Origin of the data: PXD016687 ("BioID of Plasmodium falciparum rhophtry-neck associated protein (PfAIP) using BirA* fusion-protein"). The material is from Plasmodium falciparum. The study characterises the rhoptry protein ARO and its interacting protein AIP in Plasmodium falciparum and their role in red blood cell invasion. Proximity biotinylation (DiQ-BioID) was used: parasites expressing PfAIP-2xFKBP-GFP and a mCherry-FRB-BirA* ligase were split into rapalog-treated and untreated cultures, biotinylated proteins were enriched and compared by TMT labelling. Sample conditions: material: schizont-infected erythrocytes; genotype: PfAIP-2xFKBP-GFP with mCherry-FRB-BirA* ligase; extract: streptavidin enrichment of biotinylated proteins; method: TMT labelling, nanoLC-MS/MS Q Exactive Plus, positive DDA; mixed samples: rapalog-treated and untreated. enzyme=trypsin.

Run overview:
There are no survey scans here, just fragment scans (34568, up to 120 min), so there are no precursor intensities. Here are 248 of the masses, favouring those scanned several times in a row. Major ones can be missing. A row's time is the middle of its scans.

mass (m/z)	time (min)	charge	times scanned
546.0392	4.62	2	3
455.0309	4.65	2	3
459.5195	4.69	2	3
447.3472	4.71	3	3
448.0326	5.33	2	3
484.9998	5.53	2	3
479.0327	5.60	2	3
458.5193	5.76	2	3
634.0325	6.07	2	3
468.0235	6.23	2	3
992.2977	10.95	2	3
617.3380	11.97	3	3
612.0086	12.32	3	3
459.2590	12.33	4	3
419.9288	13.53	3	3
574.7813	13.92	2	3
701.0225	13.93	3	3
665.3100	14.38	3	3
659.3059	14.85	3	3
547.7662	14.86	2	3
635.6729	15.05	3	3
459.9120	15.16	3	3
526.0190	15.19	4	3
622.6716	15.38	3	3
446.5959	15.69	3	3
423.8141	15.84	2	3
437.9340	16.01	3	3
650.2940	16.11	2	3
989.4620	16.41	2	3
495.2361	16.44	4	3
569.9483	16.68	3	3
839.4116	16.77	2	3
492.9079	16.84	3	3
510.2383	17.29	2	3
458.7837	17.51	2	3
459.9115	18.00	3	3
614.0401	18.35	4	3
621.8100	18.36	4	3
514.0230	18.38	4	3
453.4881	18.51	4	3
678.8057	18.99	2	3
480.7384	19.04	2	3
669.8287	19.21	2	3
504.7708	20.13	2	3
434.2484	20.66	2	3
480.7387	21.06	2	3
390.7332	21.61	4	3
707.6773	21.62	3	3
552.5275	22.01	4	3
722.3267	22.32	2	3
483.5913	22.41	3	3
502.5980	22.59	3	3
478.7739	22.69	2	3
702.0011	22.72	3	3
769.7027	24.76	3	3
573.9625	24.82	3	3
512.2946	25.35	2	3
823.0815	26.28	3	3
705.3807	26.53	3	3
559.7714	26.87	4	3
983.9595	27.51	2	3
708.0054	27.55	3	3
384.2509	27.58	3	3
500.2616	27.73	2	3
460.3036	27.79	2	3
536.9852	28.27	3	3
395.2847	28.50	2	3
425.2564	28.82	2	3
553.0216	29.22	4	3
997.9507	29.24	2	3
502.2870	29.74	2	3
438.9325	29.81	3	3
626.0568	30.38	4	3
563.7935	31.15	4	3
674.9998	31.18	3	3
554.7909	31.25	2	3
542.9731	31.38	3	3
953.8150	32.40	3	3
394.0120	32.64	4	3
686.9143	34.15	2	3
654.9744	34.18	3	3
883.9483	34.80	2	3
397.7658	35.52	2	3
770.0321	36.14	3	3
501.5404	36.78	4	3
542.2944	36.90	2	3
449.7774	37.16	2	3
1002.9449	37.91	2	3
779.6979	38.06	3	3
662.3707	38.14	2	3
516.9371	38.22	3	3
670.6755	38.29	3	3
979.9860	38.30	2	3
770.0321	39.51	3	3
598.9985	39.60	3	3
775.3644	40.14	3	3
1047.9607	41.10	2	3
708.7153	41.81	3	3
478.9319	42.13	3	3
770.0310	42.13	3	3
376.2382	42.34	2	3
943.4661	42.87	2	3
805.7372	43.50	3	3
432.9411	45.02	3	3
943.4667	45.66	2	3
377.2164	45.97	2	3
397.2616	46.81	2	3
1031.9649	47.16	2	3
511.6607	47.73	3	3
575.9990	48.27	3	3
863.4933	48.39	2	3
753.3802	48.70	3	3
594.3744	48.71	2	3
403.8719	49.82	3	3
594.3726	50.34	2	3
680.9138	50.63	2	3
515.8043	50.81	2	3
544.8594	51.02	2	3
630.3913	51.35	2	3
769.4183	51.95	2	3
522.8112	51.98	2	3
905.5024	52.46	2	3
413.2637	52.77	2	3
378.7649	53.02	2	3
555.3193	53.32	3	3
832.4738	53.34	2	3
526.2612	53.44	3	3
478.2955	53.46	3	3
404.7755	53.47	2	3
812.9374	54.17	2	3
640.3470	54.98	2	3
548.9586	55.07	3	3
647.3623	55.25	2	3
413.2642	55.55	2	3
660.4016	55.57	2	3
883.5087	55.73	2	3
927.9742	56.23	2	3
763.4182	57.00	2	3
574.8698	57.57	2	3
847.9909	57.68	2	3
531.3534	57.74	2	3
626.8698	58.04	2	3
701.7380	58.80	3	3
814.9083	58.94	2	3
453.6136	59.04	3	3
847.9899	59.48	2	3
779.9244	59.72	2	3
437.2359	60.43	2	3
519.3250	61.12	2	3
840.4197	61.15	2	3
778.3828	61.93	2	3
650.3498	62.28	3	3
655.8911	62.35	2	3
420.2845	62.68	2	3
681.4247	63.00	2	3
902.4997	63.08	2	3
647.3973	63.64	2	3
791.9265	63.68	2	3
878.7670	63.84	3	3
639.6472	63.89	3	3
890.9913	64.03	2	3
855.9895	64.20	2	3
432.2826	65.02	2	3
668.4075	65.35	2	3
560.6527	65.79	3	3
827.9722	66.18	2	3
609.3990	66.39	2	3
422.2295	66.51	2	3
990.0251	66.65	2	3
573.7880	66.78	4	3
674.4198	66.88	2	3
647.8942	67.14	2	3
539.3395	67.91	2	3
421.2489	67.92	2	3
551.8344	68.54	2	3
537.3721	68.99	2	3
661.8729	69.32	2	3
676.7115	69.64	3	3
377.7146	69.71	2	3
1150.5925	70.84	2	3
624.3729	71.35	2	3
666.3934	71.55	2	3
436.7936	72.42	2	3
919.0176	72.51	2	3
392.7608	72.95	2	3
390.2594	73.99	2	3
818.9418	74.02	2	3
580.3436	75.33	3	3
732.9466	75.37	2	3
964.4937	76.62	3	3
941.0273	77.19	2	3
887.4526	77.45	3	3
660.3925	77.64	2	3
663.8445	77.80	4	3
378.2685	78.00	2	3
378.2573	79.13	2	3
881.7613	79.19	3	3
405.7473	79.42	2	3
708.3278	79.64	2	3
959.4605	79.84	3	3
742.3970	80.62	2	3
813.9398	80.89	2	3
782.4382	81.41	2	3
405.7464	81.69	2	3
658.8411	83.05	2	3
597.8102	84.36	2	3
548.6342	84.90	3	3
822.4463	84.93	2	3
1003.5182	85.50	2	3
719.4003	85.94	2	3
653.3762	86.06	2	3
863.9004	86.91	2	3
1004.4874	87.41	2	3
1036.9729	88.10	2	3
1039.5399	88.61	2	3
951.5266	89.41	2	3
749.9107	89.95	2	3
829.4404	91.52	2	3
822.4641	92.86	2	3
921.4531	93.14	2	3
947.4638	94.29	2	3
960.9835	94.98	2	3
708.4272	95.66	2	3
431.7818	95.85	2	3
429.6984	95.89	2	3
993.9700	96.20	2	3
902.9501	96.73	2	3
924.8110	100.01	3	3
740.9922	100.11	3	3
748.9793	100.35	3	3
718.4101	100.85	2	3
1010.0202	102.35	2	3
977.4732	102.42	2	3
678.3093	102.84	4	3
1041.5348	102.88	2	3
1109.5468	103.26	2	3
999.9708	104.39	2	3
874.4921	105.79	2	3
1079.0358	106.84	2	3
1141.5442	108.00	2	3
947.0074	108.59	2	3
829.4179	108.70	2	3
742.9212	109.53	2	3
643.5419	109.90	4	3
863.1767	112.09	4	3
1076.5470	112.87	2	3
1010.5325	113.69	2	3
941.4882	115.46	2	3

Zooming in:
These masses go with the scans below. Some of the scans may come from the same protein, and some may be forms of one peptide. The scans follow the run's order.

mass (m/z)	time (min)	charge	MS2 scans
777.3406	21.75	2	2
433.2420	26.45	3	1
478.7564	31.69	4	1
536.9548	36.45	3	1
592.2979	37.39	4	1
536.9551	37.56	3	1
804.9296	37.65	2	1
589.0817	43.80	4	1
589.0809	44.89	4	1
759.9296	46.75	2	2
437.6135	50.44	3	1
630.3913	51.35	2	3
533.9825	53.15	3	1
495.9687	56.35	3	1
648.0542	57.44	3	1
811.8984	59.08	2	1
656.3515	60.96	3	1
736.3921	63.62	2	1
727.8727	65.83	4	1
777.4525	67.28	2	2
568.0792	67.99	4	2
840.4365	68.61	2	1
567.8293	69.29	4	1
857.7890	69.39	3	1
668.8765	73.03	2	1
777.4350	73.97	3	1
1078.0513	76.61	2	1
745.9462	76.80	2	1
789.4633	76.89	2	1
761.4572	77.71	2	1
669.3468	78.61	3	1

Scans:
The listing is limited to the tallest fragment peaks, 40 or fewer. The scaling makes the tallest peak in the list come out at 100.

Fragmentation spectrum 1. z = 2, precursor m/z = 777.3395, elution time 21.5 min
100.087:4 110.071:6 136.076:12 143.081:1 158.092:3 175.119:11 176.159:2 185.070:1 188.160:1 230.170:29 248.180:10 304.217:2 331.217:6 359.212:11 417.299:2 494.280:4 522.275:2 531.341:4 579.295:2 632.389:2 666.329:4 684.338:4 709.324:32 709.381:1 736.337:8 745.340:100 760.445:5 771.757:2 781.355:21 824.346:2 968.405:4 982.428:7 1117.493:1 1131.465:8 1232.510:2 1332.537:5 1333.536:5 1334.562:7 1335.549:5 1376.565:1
Match: (+229.16)-EYGSN(+0.98)SNYSM(+15.99)R (95%)
Fragment annotation: y1 at 175.12, b1 at 359.21, b2 at 522.28, b3 at 579.30, b4 at 666.33, b5 at 781.36, b7 at 982.43, y1-NH3 at 158.09, y6-CH4SO at 709.32, y7-CH4SO at 824.35, y9-CH4SO at 968.41, y10-CH4SO at 1131.47, a1 at 331.22, a2 at 494.28, p-CH4SO²⁺ at 745.34, immonium Y at 136.08, whole tag at 230.17

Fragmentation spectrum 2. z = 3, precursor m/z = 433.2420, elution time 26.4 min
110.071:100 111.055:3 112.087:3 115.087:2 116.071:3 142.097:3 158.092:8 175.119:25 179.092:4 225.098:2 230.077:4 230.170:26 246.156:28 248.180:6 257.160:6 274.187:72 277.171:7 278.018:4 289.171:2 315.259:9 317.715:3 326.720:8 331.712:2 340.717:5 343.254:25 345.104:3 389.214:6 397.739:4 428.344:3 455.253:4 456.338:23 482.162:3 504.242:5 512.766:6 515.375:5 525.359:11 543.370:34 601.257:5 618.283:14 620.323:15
Match: (+229.16)-IISHNDDVR (99%)
Fragment annotation: y1 at 175.12, y2 at 274.19, y3 at 389.21, y4 at 504.24, y5 at 618.28, b1 at 343.25, b2 at 456.34, b3 at 543.37, b4²⁺ at 340.72, b5²⁺ at 397.74, b6²⁺ at 455.25, b7²⁺ at 512.77, y1-NH3 at 158.09, y2-NH3 at 257.16, y5-NH3 at 601.26, b3-H2O at 525.36, b4-H2O²⁺ at 331.71, a1 at 315.26, a2 at 428.34, a3 at 515.38, int SH at 225.10, int ND at 230.08, int NDD at 345.10, int HNDD at 482.16, immonium H at 110.07, immonium R-NH3 at 112.09, whole tag at 230.17

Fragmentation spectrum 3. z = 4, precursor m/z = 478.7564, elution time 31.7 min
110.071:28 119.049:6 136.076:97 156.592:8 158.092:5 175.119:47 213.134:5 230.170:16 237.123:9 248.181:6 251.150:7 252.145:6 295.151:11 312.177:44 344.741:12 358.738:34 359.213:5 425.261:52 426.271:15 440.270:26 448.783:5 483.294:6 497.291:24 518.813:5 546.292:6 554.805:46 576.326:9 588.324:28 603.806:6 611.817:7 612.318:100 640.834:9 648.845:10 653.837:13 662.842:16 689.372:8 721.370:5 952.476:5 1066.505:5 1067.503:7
Match: (+229.16)-EK(+229.16)YNDDTYIHR (99%)
Fragment annotation: y1 at 175.12, y2 at 312.18, y2²⁺ at 156.59, y3 at 425.26, y3²⁺ at 213.13, y4 at 588.32, y5 at 689.37, b1 at 359.21, b2²⁺ at 358.74, b3²⁺ at 440.27, b4²⁺ at 497.29, b5²⁺ at 554.81, b6²⁺ at 612.32, b7²⁺ at 662.84, y1-NH3 at 158.09, y2-NH3 at 295.15, b5-NH3²⁺ at 546.29, b6-NH3²⁺ at 603.81, b7-H2O²⁺ at 653.84, int IH at 251.15, immonium H at 110.07, immonium Y at 136.08, whole tag at 230.17

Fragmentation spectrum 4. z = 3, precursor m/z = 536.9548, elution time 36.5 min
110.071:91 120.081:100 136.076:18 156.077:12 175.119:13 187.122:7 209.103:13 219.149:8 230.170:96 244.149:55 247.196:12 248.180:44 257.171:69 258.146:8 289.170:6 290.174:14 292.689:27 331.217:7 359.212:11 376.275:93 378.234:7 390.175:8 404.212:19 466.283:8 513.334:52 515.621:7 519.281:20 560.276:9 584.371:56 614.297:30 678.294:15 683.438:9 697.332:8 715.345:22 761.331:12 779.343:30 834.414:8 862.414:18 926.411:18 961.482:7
Match: (+229.16)-EM(+15.99)GDTFVAHK(+229.16) (99%)
Fragment annotation: y1 at 376.28, y2 at 513.33, y2²⁺ at 257.17, y3 at 584.37, y3²⁺ at 292.69, y4 at 683.44, y6²⁺ at 466.28, b1 at 359.21, b4 at 678.29, b5 at 779.34, b6 at 926.41, b4-CH4SO at 614.30, b5-CH4SO at 715.35, b5-H2O at 761.33, b6-CH4SO at 862.41, b7-CH4SO at 961.48, a1 at 331.22, p-CH4SO³⁺ at 515.62, int AH at 209.10, immonium H at 110.07, immonium F at 120.08, whole tag at 230.17

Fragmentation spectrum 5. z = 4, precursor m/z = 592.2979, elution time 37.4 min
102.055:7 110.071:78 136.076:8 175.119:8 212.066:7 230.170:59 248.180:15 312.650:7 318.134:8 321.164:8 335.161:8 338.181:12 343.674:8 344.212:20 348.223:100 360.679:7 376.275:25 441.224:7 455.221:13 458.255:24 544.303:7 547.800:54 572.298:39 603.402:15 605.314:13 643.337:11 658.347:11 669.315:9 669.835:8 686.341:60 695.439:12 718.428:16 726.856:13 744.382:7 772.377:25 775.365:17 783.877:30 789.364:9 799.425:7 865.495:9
Match: (+229.16)-NNNNINNEDHFDYRK(+229.16) with an M+1 precursor (98%)
Fragment annotation: y1 at 376.28, y3 at 695.44, y3²⁺ at 348.22, y6²⁺ at 547.80, y7²⁺ at 605.31, y8²⁺ at 669.84, y9²⁺ at 726.86, y10²⁺ at 783.88, b1 at 344.21, b2 at 458.26, b3 at 572.30, b4 at 686.34, b5 at 799.43, y10-NH3²⁺ at 775.37, b2-NH3 at 441.22, b4-NH3 at 669.32, a3 at 544.30, a4 at 658.35, immonium E at 102.06, immonium H at 110.07, immonium Y at 136.08, whole tag at 230.17

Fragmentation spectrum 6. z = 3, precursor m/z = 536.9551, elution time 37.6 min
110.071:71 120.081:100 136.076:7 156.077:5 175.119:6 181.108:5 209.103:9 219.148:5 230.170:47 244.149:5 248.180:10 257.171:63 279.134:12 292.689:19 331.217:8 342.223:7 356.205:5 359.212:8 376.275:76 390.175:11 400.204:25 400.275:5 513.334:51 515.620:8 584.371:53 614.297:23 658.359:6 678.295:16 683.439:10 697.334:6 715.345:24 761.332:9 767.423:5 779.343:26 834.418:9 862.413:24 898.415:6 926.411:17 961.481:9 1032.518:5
Same precursor as scan 4. Recurring here: scan 4's b5, b6, y1, y2, y2²⁺, y3, y3²⁺ and y4.
Match: (+229.16)-EM(+15.99)GDTFVAHK(+229.16) (99%)
Fragment annotation: y1 at 376.28, y2 at 513.33, y2²⁺ at 257.17, y3 at 584.37, y3²⁺ at 292.69, y4 at 683.44, y4²⁺ at 342.22, b1 at 359.21, b4 at 678.30, b5 at 779.34, b6 at 926.41, b4-CH4SO at 614.30, b5-CH4SO at 715.35, b5-H2O at 761.33, b6-CH4SO at 862.41, b7-CH4SO at 961.48, b8-CH4SO at 1032.52, a1 at 331.22, a6 at 898.42, p-CH4SO³⁺ at 515.62, int AH-CO at 181.11, int AH at 209.10, immonium H at 110.07, immonium F at 120.08, whole tag at 230.17

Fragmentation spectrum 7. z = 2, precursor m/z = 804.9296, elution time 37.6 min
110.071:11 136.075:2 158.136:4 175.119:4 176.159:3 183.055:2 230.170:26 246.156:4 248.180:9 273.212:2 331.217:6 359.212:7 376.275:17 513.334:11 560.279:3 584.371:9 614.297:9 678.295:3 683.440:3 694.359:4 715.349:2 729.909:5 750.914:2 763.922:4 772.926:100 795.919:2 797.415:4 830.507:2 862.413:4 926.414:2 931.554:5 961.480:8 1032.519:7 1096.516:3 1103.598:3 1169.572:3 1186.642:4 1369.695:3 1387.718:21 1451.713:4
The same neutral mass as scan 6, at another charge and at about the same time. Shared peaks include that scan's b1, b4, b6, y1, y2, y3 and y4.
Match: (+229.16)-EM(+15.99)GDTFVAHK(+229.16) (99%)
Fragment annotation: y1 at 376.28, y2 at 513.33, y3 at 584.37, y4 at 683.44, y5 at 830.51, y6 at 931.55, y8 at 1103.60, b1 at 359.21, b4 at 678.30, b6 at 926.41, b8 at 1096.52, y9-CH4SO at 1186.64, b4-CH4SO at 614.30, b5-CH4SO at 715.35, b6-CH4SO at 862.41, b7-CH4SO at 961.48, b8-CH4SO at 1032.52, b9-CH4SO at 1169.57, a1 at 331.22, p-CH4SO²⁺ at 772.93, p-H2O²⁺ at 795.92, immonium H at 110.07, whole tag at 230.17

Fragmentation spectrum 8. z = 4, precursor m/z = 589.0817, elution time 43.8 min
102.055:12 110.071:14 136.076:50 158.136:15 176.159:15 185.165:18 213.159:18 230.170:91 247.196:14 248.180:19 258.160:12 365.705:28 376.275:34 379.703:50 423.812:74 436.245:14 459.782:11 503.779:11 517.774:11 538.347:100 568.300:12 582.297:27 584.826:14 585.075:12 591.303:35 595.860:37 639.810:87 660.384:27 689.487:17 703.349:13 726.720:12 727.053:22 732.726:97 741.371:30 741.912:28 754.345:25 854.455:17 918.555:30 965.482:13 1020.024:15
Match: (+229.16)-ERNEIYEN(+0.98)NDLK(+229.16)K(+229.16) (98%)
Fragment annotation: y1 at 376.28, y3²⁺ at 423.81, y5²⁺ at 538.35, y6²⁺ at 595.86, y7²⁺ at 660.38, y8²⁺ at 741.91, b2²⁺ at 258.16, b4²⁺ at 379.70, b5²⁺ at 436.25, b6²⁺ at 517.77, b7²⁺ at 582.30, b8²⁺ at 639.81, b10²⁺ at 754.35, b4-NH3 at 741.37, b5-NH3 at 854.46, p-NH3⁴⁺ at 584.83, immonium E at 102.06, immonium Y at 136.08, whole tag at 230.17, p-NH3⁴⁺ M+1 at 585.08

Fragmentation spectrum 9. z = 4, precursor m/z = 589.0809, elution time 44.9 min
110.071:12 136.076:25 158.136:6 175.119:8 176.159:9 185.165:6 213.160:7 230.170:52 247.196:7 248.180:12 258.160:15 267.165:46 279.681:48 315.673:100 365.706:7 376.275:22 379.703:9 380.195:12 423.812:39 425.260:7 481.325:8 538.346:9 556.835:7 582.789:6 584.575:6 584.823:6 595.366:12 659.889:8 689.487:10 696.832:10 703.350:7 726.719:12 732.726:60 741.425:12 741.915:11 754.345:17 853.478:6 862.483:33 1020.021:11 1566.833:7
The same precursor as scan 8. A modification may sit on another residue here, which would move the fragments between the two sites. Shared peaks include scan 8's b2²⁺, b10²⁺, y1, y3²⁺ and y5²⁺.
Match: (+229.16)-ERN(+0.98)EIYENNDLK(+229.16)K(+229.16) (99%)
Fragment annotation: y1 at 376.28, y3²⁺ at 423.81, y4²⁺ at 481.33, y5²⁺ at 538.35, y6²⁺ at 595.37, y7²⁺ at 659.89, y8²⁺ at 741.43, y10²⁺ at 862.48, b2²⁺ at 258.16, b3²⁺ at 315.67, b4²⁺ at 380.20, b7²⁺ at 582.79, b9²⁺ at 696.83, b10²⁺ at 754.35, y10-H2O²⁺ at 853.48, p-H2O⁴⁺ at 584.58, p-NH3⁴⁺ at 584.82, immonium Y at 136.08, whole tag at 230.17

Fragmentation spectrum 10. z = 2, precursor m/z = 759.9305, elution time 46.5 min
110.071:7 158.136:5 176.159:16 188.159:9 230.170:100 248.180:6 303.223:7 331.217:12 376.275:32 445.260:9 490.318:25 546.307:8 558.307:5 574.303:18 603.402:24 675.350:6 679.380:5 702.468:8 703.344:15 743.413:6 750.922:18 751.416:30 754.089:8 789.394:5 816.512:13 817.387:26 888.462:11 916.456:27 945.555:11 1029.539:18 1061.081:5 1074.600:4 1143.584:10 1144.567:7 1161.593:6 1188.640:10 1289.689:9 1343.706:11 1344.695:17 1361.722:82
Match: (+229.16)-TNEENVLNK(+229.16) (99%)
Fragment annotation: y1 at 376.28, y2 at 490.32, y3 at 603.40, y4 at 702.47, y5 at 816.51, y6 at 945.56, y7 at 1074.60, y8 at 1188.64, b1 at 331.22, b2 at 445.26, b3 at 574.30, b4 at 703.34, b5 at 817.39, b6 at 916.46, b7 at 1029.54, b8 at 1143.58, a1 at 303.22, a3 at 546.31, a4 at 675.35, a5 at 789.39, a6 at 888.46, p-H2O²⁺ at 750.92, p-NH3²⁺ at 751.42, whole tag at 230.17

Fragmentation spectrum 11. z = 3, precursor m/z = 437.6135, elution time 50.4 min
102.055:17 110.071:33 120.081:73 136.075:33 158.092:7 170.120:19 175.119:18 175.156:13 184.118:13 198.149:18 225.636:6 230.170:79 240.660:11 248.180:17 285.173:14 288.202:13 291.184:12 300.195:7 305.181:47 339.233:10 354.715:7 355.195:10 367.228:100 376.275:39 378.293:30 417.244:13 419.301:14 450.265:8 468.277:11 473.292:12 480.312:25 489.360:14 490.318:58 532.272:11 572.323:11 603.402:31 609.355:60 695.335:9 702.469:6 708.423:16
Match: (+229.16)-HIEVLNK(+229.16) (98%)
Fragment annotation: y1 at 376.28, y2 at 490.32, y3 at 603.40, y4 at 702.47, b1 at 367.23, b1²⁺ at 184.12, b2 at 480.31, b2²⁺ at 240.66, b3 at 609.36, b3²⁺ at 305.18, b4 at 708.42, b4²⁺ at 354.72, b6²⁺ at 468.28, y2-NH3 at 473.29, a1 at 339.23, immonium E at 102.06, immonium H at 110.07, whole tag at 230.17

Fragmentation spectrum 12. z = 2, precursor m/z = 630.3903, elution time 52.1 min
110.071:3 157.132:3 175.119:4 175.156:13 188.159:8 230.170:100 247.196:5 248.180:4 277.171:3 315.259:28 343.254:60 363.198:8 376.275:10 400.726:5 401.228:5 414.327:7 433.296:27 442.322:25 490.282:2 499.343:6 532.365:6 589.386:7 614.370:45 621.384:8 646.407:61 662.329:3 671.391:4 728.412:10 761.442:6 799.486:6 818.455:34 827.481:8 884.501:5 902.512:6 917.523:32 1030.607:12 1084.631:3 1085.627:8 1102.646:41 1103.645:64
Match: (+229.16)-LVGDGGVGK(+229.16) (99%)
Fragment annotation: y1 at 376.28, y2 at 433.30, y3 at 532.37, y4 at 589.39, y5 at 646.41, y7 at 818.46, y8 at 917.52, b1 at 343.25, b2 at 442.32, b3 at 499.34, b4 at 614.37, b5 at 671.39, b6 at 728.41, b7 at 827.48, b8 at 884.50, y7-H2O²⁺ at 400.73, a1 at 315.26, a2 at 414.33, a7 at 799.49, p-H2O²⁺ at 621.38, whole tag at 230.17

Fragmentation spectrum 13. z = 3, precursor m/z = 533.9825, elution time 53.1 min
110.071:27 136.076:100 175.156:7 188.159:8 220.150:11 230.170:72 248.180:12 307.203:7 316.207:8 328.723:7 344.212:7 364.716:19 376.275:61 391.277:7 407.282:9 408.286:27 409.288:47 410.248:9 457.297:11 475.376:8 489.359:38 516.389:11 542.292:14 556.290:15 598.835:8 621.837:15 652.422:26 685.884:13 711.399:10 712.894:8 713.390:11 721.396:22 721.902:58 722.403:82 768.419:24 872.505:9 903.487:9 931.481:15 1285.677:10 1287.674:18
Match: (+229.16)-GGLRDGYYIK(+229.16) (99%)
Fragment annotation: y1 at 376.28, y2 at 489.36, y3 at 652.42, y5 at 872.51, b2 at 344.21, b3 at 457.30, b4²⁺ at 307.20, b5²⁺ at 364.72, b8²⁺ at 556.29, b5-NH3 at 711.40, b6-NH3 at 768.42, b7-NH3 at 931.48, immonium Y at 136.08, whole tag at 230.17

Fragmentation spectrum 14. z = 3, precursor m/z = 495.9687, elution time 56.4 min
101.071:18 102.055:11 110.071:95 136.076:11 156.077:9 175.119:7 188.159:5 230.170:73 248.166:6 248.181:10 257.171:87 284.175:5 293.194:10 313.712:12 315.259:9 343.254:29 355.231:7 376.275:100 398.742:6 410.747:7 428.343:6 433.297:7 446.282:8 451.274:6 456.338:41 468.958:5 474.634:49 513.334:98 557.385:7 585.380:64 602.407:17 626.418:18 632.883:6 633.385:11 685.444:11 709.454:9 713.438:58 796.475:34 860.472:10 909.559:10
Match: (+229.16)-LIEQM(+15.99)LHK(+229.16) (99%)
Fragment annotation: y1 at 376.28, y2 at 513.33, y2²⁺ at 257.17, y3 at 626.42, y3²⁺ at 313.71, b1 at 343.25, b2 at 456.34, b3 at 585.38, b4 at 713.44, b5 at 860.47, y4-CH4SO at 709.45, b5-CH4SO at 796.48, b6-CH4SO at 909.56, a1 at 315.26, a2 at 428.34, a3 at 557.39, a4 at 685.44, p-CH4SO³⁺ at 474.63, immonium Q at 101.07, immonium E at 102.06, immonium H at 110.07, whole tag at 230.17

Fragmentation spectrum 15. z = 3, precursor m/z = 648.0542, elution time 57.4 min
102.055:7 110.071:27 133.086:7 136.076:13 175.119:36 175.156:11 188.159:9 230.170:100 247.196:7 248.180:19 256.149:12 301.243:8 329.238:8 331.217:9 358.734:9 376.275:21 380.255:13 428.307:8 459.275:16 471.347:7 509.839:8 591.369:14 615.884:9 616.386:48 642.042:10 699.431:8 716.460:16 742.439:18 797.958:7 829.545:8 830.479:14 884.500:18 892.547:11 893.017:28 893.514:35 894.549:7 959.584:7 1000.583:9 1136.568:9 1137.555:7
Match: (+229.16)-TQPLTNVAEINK(+229.16)R (99%)
Fragment annotation: y1 at 175.12, y4²⁺ at 380.26, y6 at 959.58, y11²⁺ at 742.44, b1 at 331.22, b2 at 459.28, b6 at 884.50, y12-NH3²⁺ at 797.96, immonium E at 102.06, whole tag at 230.17

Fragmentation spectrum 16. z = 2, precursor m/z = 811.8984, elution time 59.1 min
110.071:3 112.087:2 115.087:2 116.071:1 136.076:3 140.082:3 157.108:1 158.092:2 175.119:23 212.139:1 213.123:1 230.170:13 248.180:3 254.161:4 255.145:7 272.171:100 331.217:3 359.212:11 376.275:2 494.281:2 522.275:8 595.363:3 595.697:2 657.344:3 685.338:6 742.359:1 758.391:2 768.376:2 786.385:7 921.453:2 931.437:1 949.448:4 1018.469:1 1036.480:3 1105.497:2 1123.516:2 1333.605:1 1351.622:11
Match: (+229.16)-EYYTYSSIDPR (99%)
Fragment annotation: y1 at 175.12, y2 at 272.17, b1 at 359.21, b2 at 522.28, b3 at 685.34, b4 at 786.39, b5 at 949.45, b6 at 1036.48, b7 at 1123.52, b9 at 1351.62, y1-H2O at 157.11, y1-NH3 at 158.09, y2-H2O at 254.16, y2-NH3 at 255.15, b4-H2O at 768.38, b5-H2O at 931.44, b6-H2O at 1018.47, b7-H2O at 1105.50, b9-H2O at 1333.61, a1 at 331.22, a2 at 494.28, a3 at 657.34, a4 at 758.39, a5 at 921.45, immonium R-NH3 at 112.09, immonium Y at 136.08, whole tag at 230.17

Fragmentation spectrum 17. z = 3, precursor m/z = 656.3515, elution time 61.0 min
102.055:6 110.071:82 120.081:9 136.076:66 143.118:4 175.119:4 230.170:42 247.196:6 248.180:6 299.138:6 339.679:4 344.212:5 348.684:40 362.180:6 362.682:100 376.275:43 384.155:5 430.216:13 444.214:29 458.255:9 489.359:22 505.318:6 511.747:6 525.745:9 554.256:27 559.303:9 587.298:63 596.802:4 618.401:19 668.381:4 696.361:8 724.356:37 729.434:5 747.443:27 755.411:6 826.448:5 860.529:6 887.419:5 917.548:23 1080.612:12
Match: (+229.16)-NNEHYYGIEEIK(+229.16) (99%)
Fragment annotation: y1 at 376.28, y2 at 489.36, y3 at 618.40, y4 at 747.44, y5 at 860.53, y6 at 917.55, y7 at 1080.61, b1 at 344.21, b2 at 458.26, b3 at 587.30, b4 at 724.36, b4²⁺ at 362.68, b5 at 887.42, b5²⁺ at 444.21, b6²⁺ at 525.75, b7²⁺ at 554.26, y4-H2O at 729.43, a3 at 559.30, a4 at 696.36, int YYG at 384.16, immonium E at 102.06, immonium H at 110.07, immonium Y at 136.08, whole tag at 230.17

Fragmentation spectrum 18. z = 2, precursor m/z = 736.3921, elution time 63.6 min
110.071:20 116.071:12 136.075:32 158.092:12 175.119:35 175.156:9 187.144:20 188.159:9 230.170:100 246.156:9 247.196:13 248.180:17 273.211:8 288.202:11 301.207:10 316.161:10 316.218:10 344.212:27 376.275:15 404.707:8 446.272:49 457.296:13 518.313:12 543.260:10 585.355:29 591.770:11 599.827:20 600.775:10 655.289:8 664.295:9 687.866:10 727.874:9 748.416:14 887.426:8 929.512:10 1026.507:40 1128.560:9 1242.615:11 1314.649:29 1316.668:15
Match: (+229.16)-NLQYYDLSAR (99%)
Fragment annotation: y1 at 175.12, y2 at 246.16, y4 at 446.27, y7 at 887.43, y9 at 1128.56, b1 at 344.21, b2 at 457.30, b3 at 585.36, b4 at 748.42, b6 at 1026.51, y1-NH3 at 158.09, y3-NH3 at 316.16, a1 at 316.22, p-NH3²⁺ at 727.87, immonium Y at 136.08, whole tag at 230.17

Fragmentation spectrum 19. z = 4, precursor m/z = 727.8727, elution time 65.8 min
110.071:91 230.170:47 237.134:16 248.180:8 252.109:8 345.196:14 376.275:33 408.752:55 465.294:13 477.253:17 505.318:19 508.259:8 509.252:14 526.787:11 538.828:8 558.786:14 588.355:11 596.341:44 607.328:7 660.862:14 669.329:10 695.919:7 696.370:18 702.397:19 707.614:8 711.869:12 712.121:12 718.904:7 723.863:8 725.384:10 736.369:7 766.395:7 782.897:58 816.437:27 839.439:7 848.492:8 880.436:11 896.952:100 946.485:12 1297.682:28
Match: (+229.16)-NK(+229.16)DIFDEEDIDVHNNM(+15.99)EK(+229.16) (99%)
Fragment annotation: y1 at 376.28, y2 at 505.32, y4 at 766.40, y5 at 880.44, y6²⁺ at 509.25, y7²⁺ at 558.79, b3²⁺ at 408.75, b4²⁺ at 465.29, b5²⁺ at 538.83, b6²⁺ at 596.34, b7²⁺ at 660.86, b8²⁺ at 725.38, b9²⁺ at 782.90, b10²⁺ at 839.44, b11²⁺ at 896.95, b12²⁺ at 946.49, y3-CH4SO at 588.36, y4-CH4SO at 702.40, y5-CH4SO at 816.44, y6-CH4SO²⁺ at 477.25, y7-CH4SO²⁺ at 526.79, p-CH4SO⁴⁺ at 711.87, int VH at 237.13, int HN at 252.11, immonium H at 110.07, whole tag at 230.17, p-CH4SO⁴⁺ M+1 at 712.12

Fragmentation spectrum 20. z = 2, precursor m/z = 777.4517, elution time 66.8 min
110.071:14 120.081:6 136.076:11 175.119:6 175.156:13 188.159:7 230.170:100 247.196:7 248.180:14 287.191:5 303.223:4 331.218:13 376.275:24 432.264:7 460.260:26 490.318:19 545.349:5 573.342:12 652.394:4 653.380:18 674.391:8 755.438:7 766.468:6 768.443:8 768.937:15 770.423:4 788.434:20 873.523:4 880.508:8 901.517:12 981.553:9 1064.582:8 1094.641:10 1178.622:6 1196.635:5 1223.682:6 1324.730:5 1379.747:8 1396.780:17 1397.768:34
Match: (+229.16)-TELTNIYNK(+229.16) (99%)
Fragment annotation: y1 at 376.28, y2 at 490.32, y3 at 653.38, y4 at 766.47, y5 at 880.51, y6 at 981.55, y7 at 1094.64, y8 at 1223.68, b1 at 331.22, b2 at 460.26, b3 at 573.34, b4 at 674.39, b5 at 788.43, b6 at 901.52, b7 at 1064.58, b8 at 1178.62, b5-H2O at 770.42, a1 at 303.22, a2 at 432.26, a3 at 545.35, a6 at 873.52, p-H2O²⁺ at 768.44, p-NH3²⁺ at 768.94, immonium Y at 136.08, whole tag at 230.17

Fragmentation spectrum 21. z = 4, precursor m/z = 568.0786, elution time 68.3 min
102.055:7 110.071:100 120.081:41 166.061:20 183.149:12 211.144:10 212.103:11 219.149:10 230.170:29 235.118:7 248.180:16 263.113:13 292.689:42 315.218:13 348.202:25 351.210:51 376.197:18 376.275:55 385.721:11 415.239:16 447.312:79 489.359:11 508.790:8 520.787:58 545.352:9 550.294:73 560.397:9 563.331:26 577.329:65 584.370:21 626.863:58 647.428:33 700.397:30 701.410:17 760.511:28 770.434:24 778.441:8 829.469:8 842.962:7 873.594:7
Match: (+229.16)-RLSN(+0.98)QPNLVFVGEHAK(+229.16) with an M+1 precursor (70%); alternatively none of these (30%)
Fragment annotation: y1 at 376.28, y2 at 447.31, y3 at 584.37, y3²⁺ at 292.69, y5 at 770.43, y5²⁺ at 385.72, y7²⁺ at 508.79, b4 at 701.41, b4²⁺ at 351.21, b5 at 829.47, b5²⁺ at 415.24, b7²⁺ at 520.79, b8²⁺ at 577.33, b9²⁺ at 626.86, b10²⁺ at 700.40, b12²⁺ at 778.44, b13²⁺ at 842.96, y4-H2O²⁺ at 348.20, int PN at 212.10, immonium E at 102.06, immonium H at 110.07, immonium F at 120.08, whole tag at 230.17

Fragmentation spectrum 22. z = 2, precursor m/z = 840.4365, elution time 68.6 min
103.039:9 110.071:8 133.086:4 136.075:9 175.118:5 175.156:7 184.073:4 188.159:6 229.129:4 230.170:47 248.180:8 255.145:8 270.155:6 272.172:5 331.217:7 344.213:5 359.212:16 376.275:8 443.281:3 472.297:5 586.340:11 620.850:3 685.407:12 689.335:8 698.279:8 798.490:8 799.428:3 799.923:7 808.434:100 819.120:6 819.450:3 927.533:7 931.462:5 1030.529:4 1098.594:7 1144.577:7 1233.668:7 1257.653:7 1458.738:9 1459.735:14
Match: (+229.16)-ELNVIEGNYM(+15.99)PR (99%)
Fragment annotation: y1 at 175.12, y2 at 272.17, b1 at 359.21, b2 at 472.30, b3 at 586.34, b4 at 685.41, b5 at 798.49, b6 at 927.53, b8 at 1098.59, y2-NH3 at 255.15, y6-CH4SO at 689.34, y8-CH4SO at 931.46, y9-CH4SO at 1030.53, y10-CH4SO at 1144.58, y11-CH4SO at 1257.65, a1 at 331.22, p-CH4SO²⁺ at 808.43, immonium Y at 136.08, whole tag at 230.17

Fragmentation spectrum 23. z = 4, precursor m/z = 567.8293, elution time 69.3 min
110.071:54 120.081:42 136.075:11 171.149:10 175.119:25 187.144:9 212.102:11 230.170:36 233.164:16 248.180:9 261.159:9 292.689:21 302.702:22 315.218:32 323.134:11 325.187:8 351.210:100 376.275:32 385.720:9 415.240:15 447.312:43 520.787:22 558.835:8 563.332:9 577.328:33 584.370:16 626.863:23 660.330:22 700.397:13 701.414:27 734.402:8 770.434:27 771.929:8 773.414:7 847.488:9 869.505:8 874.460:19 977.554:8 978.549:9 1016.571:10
Match: (+229.16)-RLSN(+0.98)QPNLVFVGEHAK(+229.16) (98%)
Fragment annotation: y1 at 376.28, y2 at 447.31, y3 at 584.37, y3²⁺ at 292.69, y5 at 770.43, y5²⁺ at 385.72, y6 at 869.51, y7 at 1016.57, b4 at 701.41, b4²⁺ at 351.21, b5²⁺ at 415.24, b7²⁺ at 520.79, b8²⁺ at 577.33, b9²⁺ at 626.86, b10²⁺ at 700.40, int PN at 212.10, int PNL at 325.19, immonium H at 110.07, immonium F at 120.08, whole tag at 230.17

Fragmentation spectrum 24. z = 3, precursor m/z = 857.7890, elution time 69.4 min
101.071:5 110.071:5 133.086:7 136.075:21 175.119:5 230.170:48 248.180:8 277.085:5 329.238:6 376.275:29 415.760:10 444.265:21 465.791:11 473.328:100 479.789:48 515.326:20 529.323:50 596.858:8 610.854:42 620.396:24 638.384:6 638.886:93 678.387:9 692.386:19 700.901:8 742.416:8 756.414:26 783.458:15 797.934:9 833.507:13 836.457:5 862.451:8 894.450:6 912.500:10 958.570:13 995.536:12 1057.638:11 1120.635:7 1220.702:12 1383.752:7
Match: (+229.16)-K(+229.16)NEQVYYQM(+15.99)EYFPK(+229.16) with an M+1 precursor (99%)
Fragment annotation: y1 at 376.28, y2 at 473.33, y3 at 620.40, y4 at 783.46, y5 at 912.50, b3²⁺ at 415.76, b4 at 958.57, b4²⁺ at 479.79, b5 at 1057.64, b5²⁺ at 529.32, b6 at 1220.70, b6²⁺ at 610.85, b7 at 1383.75, b7²⁺ at 692.39, b8²⁺ at 756.41, b10²⁺ at 894.45, y6-CH4SO at 995.54, int M(+15.99)E at 277.09, immonium Q at 101.07, immonium Y at 136.08, whole tag at 230.17

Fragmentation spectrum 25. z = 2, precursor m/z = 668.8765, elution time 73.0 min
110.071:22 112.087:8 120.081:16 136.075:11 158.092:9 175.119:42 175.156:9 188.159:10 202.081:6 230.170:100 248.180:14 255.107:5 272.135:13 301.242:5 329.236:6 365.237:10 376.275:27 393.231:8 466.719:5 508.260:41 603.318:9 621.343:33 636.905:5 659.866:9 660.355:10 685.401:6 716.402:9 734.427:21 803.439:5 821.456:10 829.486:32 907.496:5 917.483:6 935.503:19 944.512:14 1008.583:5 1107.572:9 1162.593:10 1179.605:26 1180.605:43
Match: (+229.16)-YDLISNINR (99%)
Fragment annotation: y1 at 175.12, y5 at 603.32, y6 at 716.40, y7 at 829.49, y8 at 944.51, b1 at 393.23, b2 at 508.26, b3 at 621.34, b4 at 734.43, b5 at 821.46, b6 at 935.50, y1-NH3 at 158.09, y2-NH3 at 272.14, b5-H2O at 803.44, b6-H2O at 917.48, a1 at 365.24, p-H2O²⁺ at 659.87, p-NH3²⁺ at 660.36, int SN at 202.08, immonium R-NH3 at 112.09, immonium Y at 136.08, whole tag at 230.17

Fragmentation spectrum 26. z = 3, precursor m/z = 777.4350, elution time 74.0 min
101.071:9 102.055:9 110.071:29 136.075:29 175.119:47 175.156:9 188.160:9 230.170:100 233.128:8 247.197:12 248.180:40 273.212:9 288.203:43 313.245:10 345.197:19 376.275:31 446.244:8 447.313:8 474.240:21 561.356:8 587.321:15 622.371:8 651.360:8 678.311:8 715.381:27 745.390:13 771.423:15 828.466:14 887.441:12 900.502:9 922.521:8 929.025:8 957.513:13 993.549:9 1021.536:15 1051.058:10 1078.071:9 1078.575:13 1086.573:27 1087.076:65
Match: (+229.16)-DELQIEEIK(+229.16)NQNEIR with an M+1 precursor (99%)
Fragment annotation: y1 at 175.12, y2 at 288.20, y8²⁺ at 622.37, b1 at 345.20, b2 at 474.24, b3 at 587.32, b4 at 715.38, b5 at 828.47, b6 at 957.51, b13²⁺ at 1021.54, a2 at 446.24, p-NH3³⁺ at 771.42, immonium Q at 101.07, immonium E at 102.06, whole tag at 230.17

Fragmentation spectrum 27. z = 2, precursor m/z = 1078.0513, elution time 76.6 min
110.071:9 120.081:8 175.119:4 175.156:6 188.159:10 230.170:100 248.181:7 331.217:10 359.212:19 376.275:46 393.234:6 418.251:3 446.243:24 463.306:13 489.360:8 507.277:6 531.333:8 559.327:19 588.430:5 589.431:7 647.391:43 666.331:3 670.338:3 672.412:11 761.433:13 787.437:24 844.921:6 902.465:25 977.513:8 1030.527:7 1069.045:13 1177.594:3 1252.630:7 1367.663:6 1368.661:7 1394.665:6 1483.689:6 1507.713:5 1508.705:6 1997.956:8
Match: (+229.16)-ESLLDDQFSENPSSK(+229.16) with an M+1 precursor (90%)
Fragment annotation: y1 at 376.28, y2 at 463.31, y4 at 647.39, y5 at 761.43, y7 at 977.51, y9 at 1252.63, y10 at 1367.66, b1 at 359.21, b2 at 446.24, b3 at 559.33, b4 at 672.41, b5 at 787.44, b6 at 902.47, b7 at 1030.53, b8 at 1177.59, b11 at 1507.71, a1 at 331.22, a2 at 418.25, a3 at 531.33, p-NH3²⁺ at 1069.05, immonium F at 120.08, whole tag at 230.17, y10 M+1 at 1368.66, b11 M+1 at 1508.71

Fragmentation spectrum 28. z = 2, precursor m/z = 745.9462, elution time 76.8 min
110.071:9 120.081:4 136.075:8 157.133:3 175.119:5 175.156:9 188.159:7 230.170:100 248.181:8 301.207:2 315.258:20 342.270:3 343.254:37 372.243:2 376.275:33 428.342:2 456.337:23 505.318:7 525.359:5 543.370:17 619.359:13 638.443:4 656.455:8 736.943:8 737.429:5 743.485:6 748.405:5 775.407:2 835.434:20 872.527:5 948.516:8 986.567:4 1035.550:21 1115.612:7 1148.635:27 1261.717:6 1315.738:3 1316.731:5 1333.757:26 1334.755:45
Match: (+229.16)-ILSLSENEK(+229.16) (99%)
Fragment annotation: y1 at 376.28, y2 at 505.32, y3 at 619.36, y4 at 748.41, y5 at 835.43, y6 at 948.52, y7 at 1035.55, y8 at 1148.64, b1 at 343.25, b2 at 456.34, b3 at 543.37, b4 at 656.46, b5 at 743.49, b6 at 872.53, b7 at 986.57, b8 at 1115.61, b3-H2O at 525.36, b4-H2O at 638.44, a1 at 315.26, a2 at 428.34, p-H2O²⁺ at 736.94, p-NH3²⁺ at 737.43, whole tag at 230.17

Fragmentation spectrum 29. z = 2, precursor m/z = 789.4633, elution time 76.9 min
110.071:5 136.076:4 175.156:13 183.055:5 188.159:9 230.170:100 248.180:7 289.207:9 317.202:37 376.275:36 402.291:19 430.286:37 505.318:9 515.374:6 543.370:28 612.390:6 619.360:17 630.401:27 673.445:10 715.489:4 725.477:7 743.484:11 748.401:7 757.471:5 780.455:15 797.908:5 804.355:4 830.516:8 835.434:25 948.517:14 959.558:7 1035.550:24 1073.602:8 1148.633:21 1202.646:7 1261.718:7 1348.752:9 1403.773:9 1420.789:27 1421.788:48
Against scan 28, this peptide measures about 87.03 Da heavier. Shared peaks include that scan's y1, y2, y3, y4, y5, y6, y7 and y8. Shifted by that mass: that scan's b1 to 430.29 (b2 here), b2 to 543.37 (b3 here), b3 to 630.40 (b4 here), b4 to 743.48 (b5 here), b5 to 830.52 (b6 here).
Match: (+229.16)-SILSLSENEK(+229.16) (99%)
Fragment annotation: y1 at 376.28, y2 at 505.32, y3 at 619.36, y4 at 748.40, y5 at 835.43, y6 at 948.52, y7 at 1035.55, y8 at 1148.63, y9 at 1261.72, b1 at 317.20, b2 at 430.29, b3 at 543.37, b4 at 630.40, b5 at 743.48, b6 at 830.52, b7 at 959.56, b8 at 1073.60, b9 at 1202.65, b4-H2O at 612.39, b5-H2O at 725.48, a1 at 289.21, a2 at 402.29, a3 at 515.37, a5 at 715.49, p-H2O²⁺ at 780.46, whole tag at 230.17

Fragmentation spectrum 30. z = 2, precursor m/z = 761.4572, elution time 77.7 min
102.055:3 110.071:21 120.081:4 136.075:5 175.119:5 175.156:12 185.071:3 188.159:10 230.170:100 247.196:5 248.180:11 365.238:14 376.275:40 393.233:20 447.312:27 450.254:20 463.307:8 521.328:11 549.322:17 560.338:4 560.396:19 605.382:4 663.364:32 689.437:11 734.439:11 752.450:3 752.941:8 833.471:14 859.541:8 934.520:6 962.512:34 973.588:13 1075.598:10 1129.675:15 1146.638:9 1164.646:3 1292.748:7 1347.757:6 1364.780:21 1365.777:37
Match: (+229.16)-YGVNVAEIAK(+229.16) (99%)
Fragment annotation: y1 at 376.28, y2 at 447.31, y3 at 560.40, y4 at 689.44, y6 at 859.54, y7 at 973.59, y9 at 1129.68, b1 at 393.23, b2 at 450.25, b3 at 549.32, b4 at 663.36, b6 at 833.47, b7 at 962.51, b8 at 1075.60, b9 at 1146.64, a1 at 365.24, a3 at 521.33, a7 at 934.52, p-H2O²⁺ at 752.45, p-NH3²⁺ at 752.94, immonium E at 102.06, immonium Y at 136.08, whole tag at 230.17

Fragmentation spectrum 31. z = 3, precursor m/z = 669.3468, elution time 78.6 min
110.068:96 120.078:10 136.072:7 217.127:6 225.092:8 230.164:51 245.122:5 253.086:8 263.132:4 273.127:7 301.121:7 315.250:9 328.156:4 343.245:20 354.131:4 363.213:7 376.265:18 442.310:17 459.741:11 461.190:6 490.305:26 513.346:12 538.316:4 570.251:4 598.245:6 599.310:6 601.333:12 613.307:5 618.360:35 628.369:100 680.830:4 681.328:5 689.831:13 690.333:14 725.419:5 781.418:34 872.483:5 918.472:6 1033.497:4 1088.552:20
Match: unknown

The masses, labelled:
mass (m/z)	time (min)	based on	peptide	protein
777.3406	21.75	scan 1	(+229.16)-EYGSN(+0.98)SNYSM(+15.99)R	Inner membrane complex protein (A0A5K1K8Y1)
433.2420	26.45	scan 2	(+229.16)-IISHNDDVR	MutS
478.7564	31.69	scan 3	(+229.16)-EK(+229.16)YNDDTYIHR	CPSF (Cleavage and polyadenylation specific factor), subunit A, putative (O77380)
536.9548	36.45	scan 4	(+229.16)-EM(+15.99)GDTFVAHK(+229.16)	Apical merozoite protein (C5HEU2)
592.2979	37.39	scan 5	(+229.16)-NNNNINNEDHFDYRK(+229.16) with an M+1 precursor	Uncharacterized protein (Q8I517)
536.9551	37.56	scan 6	(+229.16)-EM(+15.99)GDTFVAHK(+229.16)	Apical merozoite protein (C5HEU2)
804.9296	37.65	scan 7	(+229.16)-EM(+15.99)GDTFVAHK(+229.16)	Apical merozoite protein (C5HEU2)
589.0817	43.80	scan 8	(+229.16)-ERNEIYEN(+0.98)NDLK(+229.16)K(+229.16)	Apical merozoite protein (C5HEU2)
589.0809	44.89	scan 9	(+229.16)-ERN(+0.98)EIYENNDLK(+229.16)K(+229.16)	Apical merozoite protein (C5HEU2)
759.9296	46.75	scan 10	(+229.16)-TNEENVLNK(+229.16)	Apical merozoite protein (C5HEU2)
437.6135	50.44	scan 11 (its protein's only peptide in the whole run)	(+229.16)-HIEVLNK(+229.16)	methionine--tRNA ligase (Q8IJ60) (rests on one peptide)
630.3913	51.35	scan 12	(+229.16)-LVGDGGVGK(+229.16)	GTP-binding nuclear protein Ran (P38545)
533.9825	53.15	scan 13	(+229.16)-GGLRDGYYIK(+229.16)	GTP-binding nuclear protein Ran (P38545)
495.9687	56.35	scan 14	(+229.16)-LIEQM(+15.99)LHK(+229.16)	Translational activator GCN1, putative (C0H5A0)
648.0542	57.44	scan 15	(+229.16)-TQPLTNVAEINK(+229.16)R	MutS
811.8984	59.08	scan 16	(+229.16)-EYYTYSSIDPR	Inner membrane complex protein (A0A5K1K8Y1)
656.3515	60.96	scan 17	(+229.16)-NNEHYYGIEEIK(+229.16)	Calponin homology domain-containing protein, putative (Q8IKZ7)
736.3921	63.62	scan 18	(+229.16)-NLQYYDLSAR	GTP-binding nuclear protein Ran (P38545)
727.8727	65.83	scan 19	(+229.16)-NK(+229.16)DIFDEEDIDVHNNM(+15.99)EK(+229.16)	CPSF (Cleavage and polyadenylation specific factor), subunit A, putative (O77380)
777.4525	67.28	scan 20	(+229.16)-TELTNIYNK(+229.16)	PF07_0086
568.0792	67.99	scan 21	(+229.16)-RLSN(+0.98)QPNLVFVGEHAK(+229.16) with an M+1 precursor (uncertain)	GTP-binding nuclear protein Ran (P38545), if the peptide is right
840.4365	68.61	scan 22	(+229.16)-ELNVIEGNYM(+15.99)PR	PF07_0086
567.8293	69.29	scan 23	(+229.16)-RLSN(+0.98)QPNLVFVGEHAK(+229.16)	GTP-binding nuclear protein Ran (P38545)
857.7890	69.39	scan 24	(+229.16)-K(+229.16)NEQVYYQM(+15.99)EYFPK(+229.16) with an M+1 precursor	Inner membrane complex protein (A0A5K1K8Y1)
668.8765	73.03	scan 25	(+229.16)-YDLISNINR	Uncharacterized protein (Q8I517)
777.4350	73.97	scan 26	(+229.16)-DELQIEEIK(+229.16)NQNEIR with an M+1 precursor	Translational activator GCN1, putative (C0H5A0)
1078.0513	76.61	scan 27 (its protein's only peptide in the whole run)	(+229.16)-ESLLDDQFSENPSSK(+229.16) with an M+1 precursor	Uncharacterized protein (Q8ILR4) (rests on one peptide)
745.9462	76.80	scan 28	(+229.16)-ILSLSENEK(+229.16)	WD repeat-containing protein (C6KSR4)
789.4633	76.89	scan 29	(+229.16)-SILSLSENEK(+229.16)	WD repeat-containing protein (C6KSR4)
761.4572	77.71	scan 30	(+229.16)-YGVNVAEIAK(+229.16)	MutS
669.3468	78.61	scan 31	unassigned	-

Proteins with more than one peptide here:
- Scans 1, 16 and 24: 3 peptides of Inner membrane complex protein (PF3D7_1345600, A0A5K1K8Y1). These scans cover residues 42-63 and 335-348 of its 370 residues.
- Scans 2, 15 and 30: 3 peptides of DNA mismatch repair enzyme (MutS, Q86G84). These scans cover residues 111-119, 213-225 and 719-728 of its 811 residues.
- Scans 3 and 19: 2 peptides of CPSF (Cleavage and polyadenylation specific factor), subunit A, putative (PF3D7_0317700, O77380). These scans cover residues 686-703 and 2022-2032 of its 2870 residues.
- Scans 4, 6, 7, 8, 9 and 10: 3 peptides of Apical merozoite protein (C5HEU2). These scans cover residues 39-47, 52-61 and 124-136 of its 310 residues.
- Scans 5 and 25: 2 peptides of Uncharacterized protein (PF3D7_1241200, Q8I517). These scans cover residues 899-907 and 1089-1103 of its 2309 residues.
- Scans 12, 13, 18 and 23: 4 peptides of GTP-binding nuclear protein Ran (P38545). These scans cover residues 14-22, 72-81, 142-151 and 166-181 of its 214 residues. Scan 21 may belong here too.
- Scans 14 and 26: 2 peptides of Translational activator GCN1, putative (PF3D7_1305300, C0H5A0). These scans cover residues 1087-1101 and 1616-1623 of its 3525 residues.
- Scans 20 and 22: 2 peptides of Uncharacterized membrane protein (PF07_0086, Q8IBP1). These scans cover residues 472-480 and 1808-1819 of its 3459 residues.
- Scans 28 and 29: 2 peptides of WD repeat-containing protein (PF3D7_0606600, C6KSR4). These scans cover residues 1267-1276 of its 2414 residues.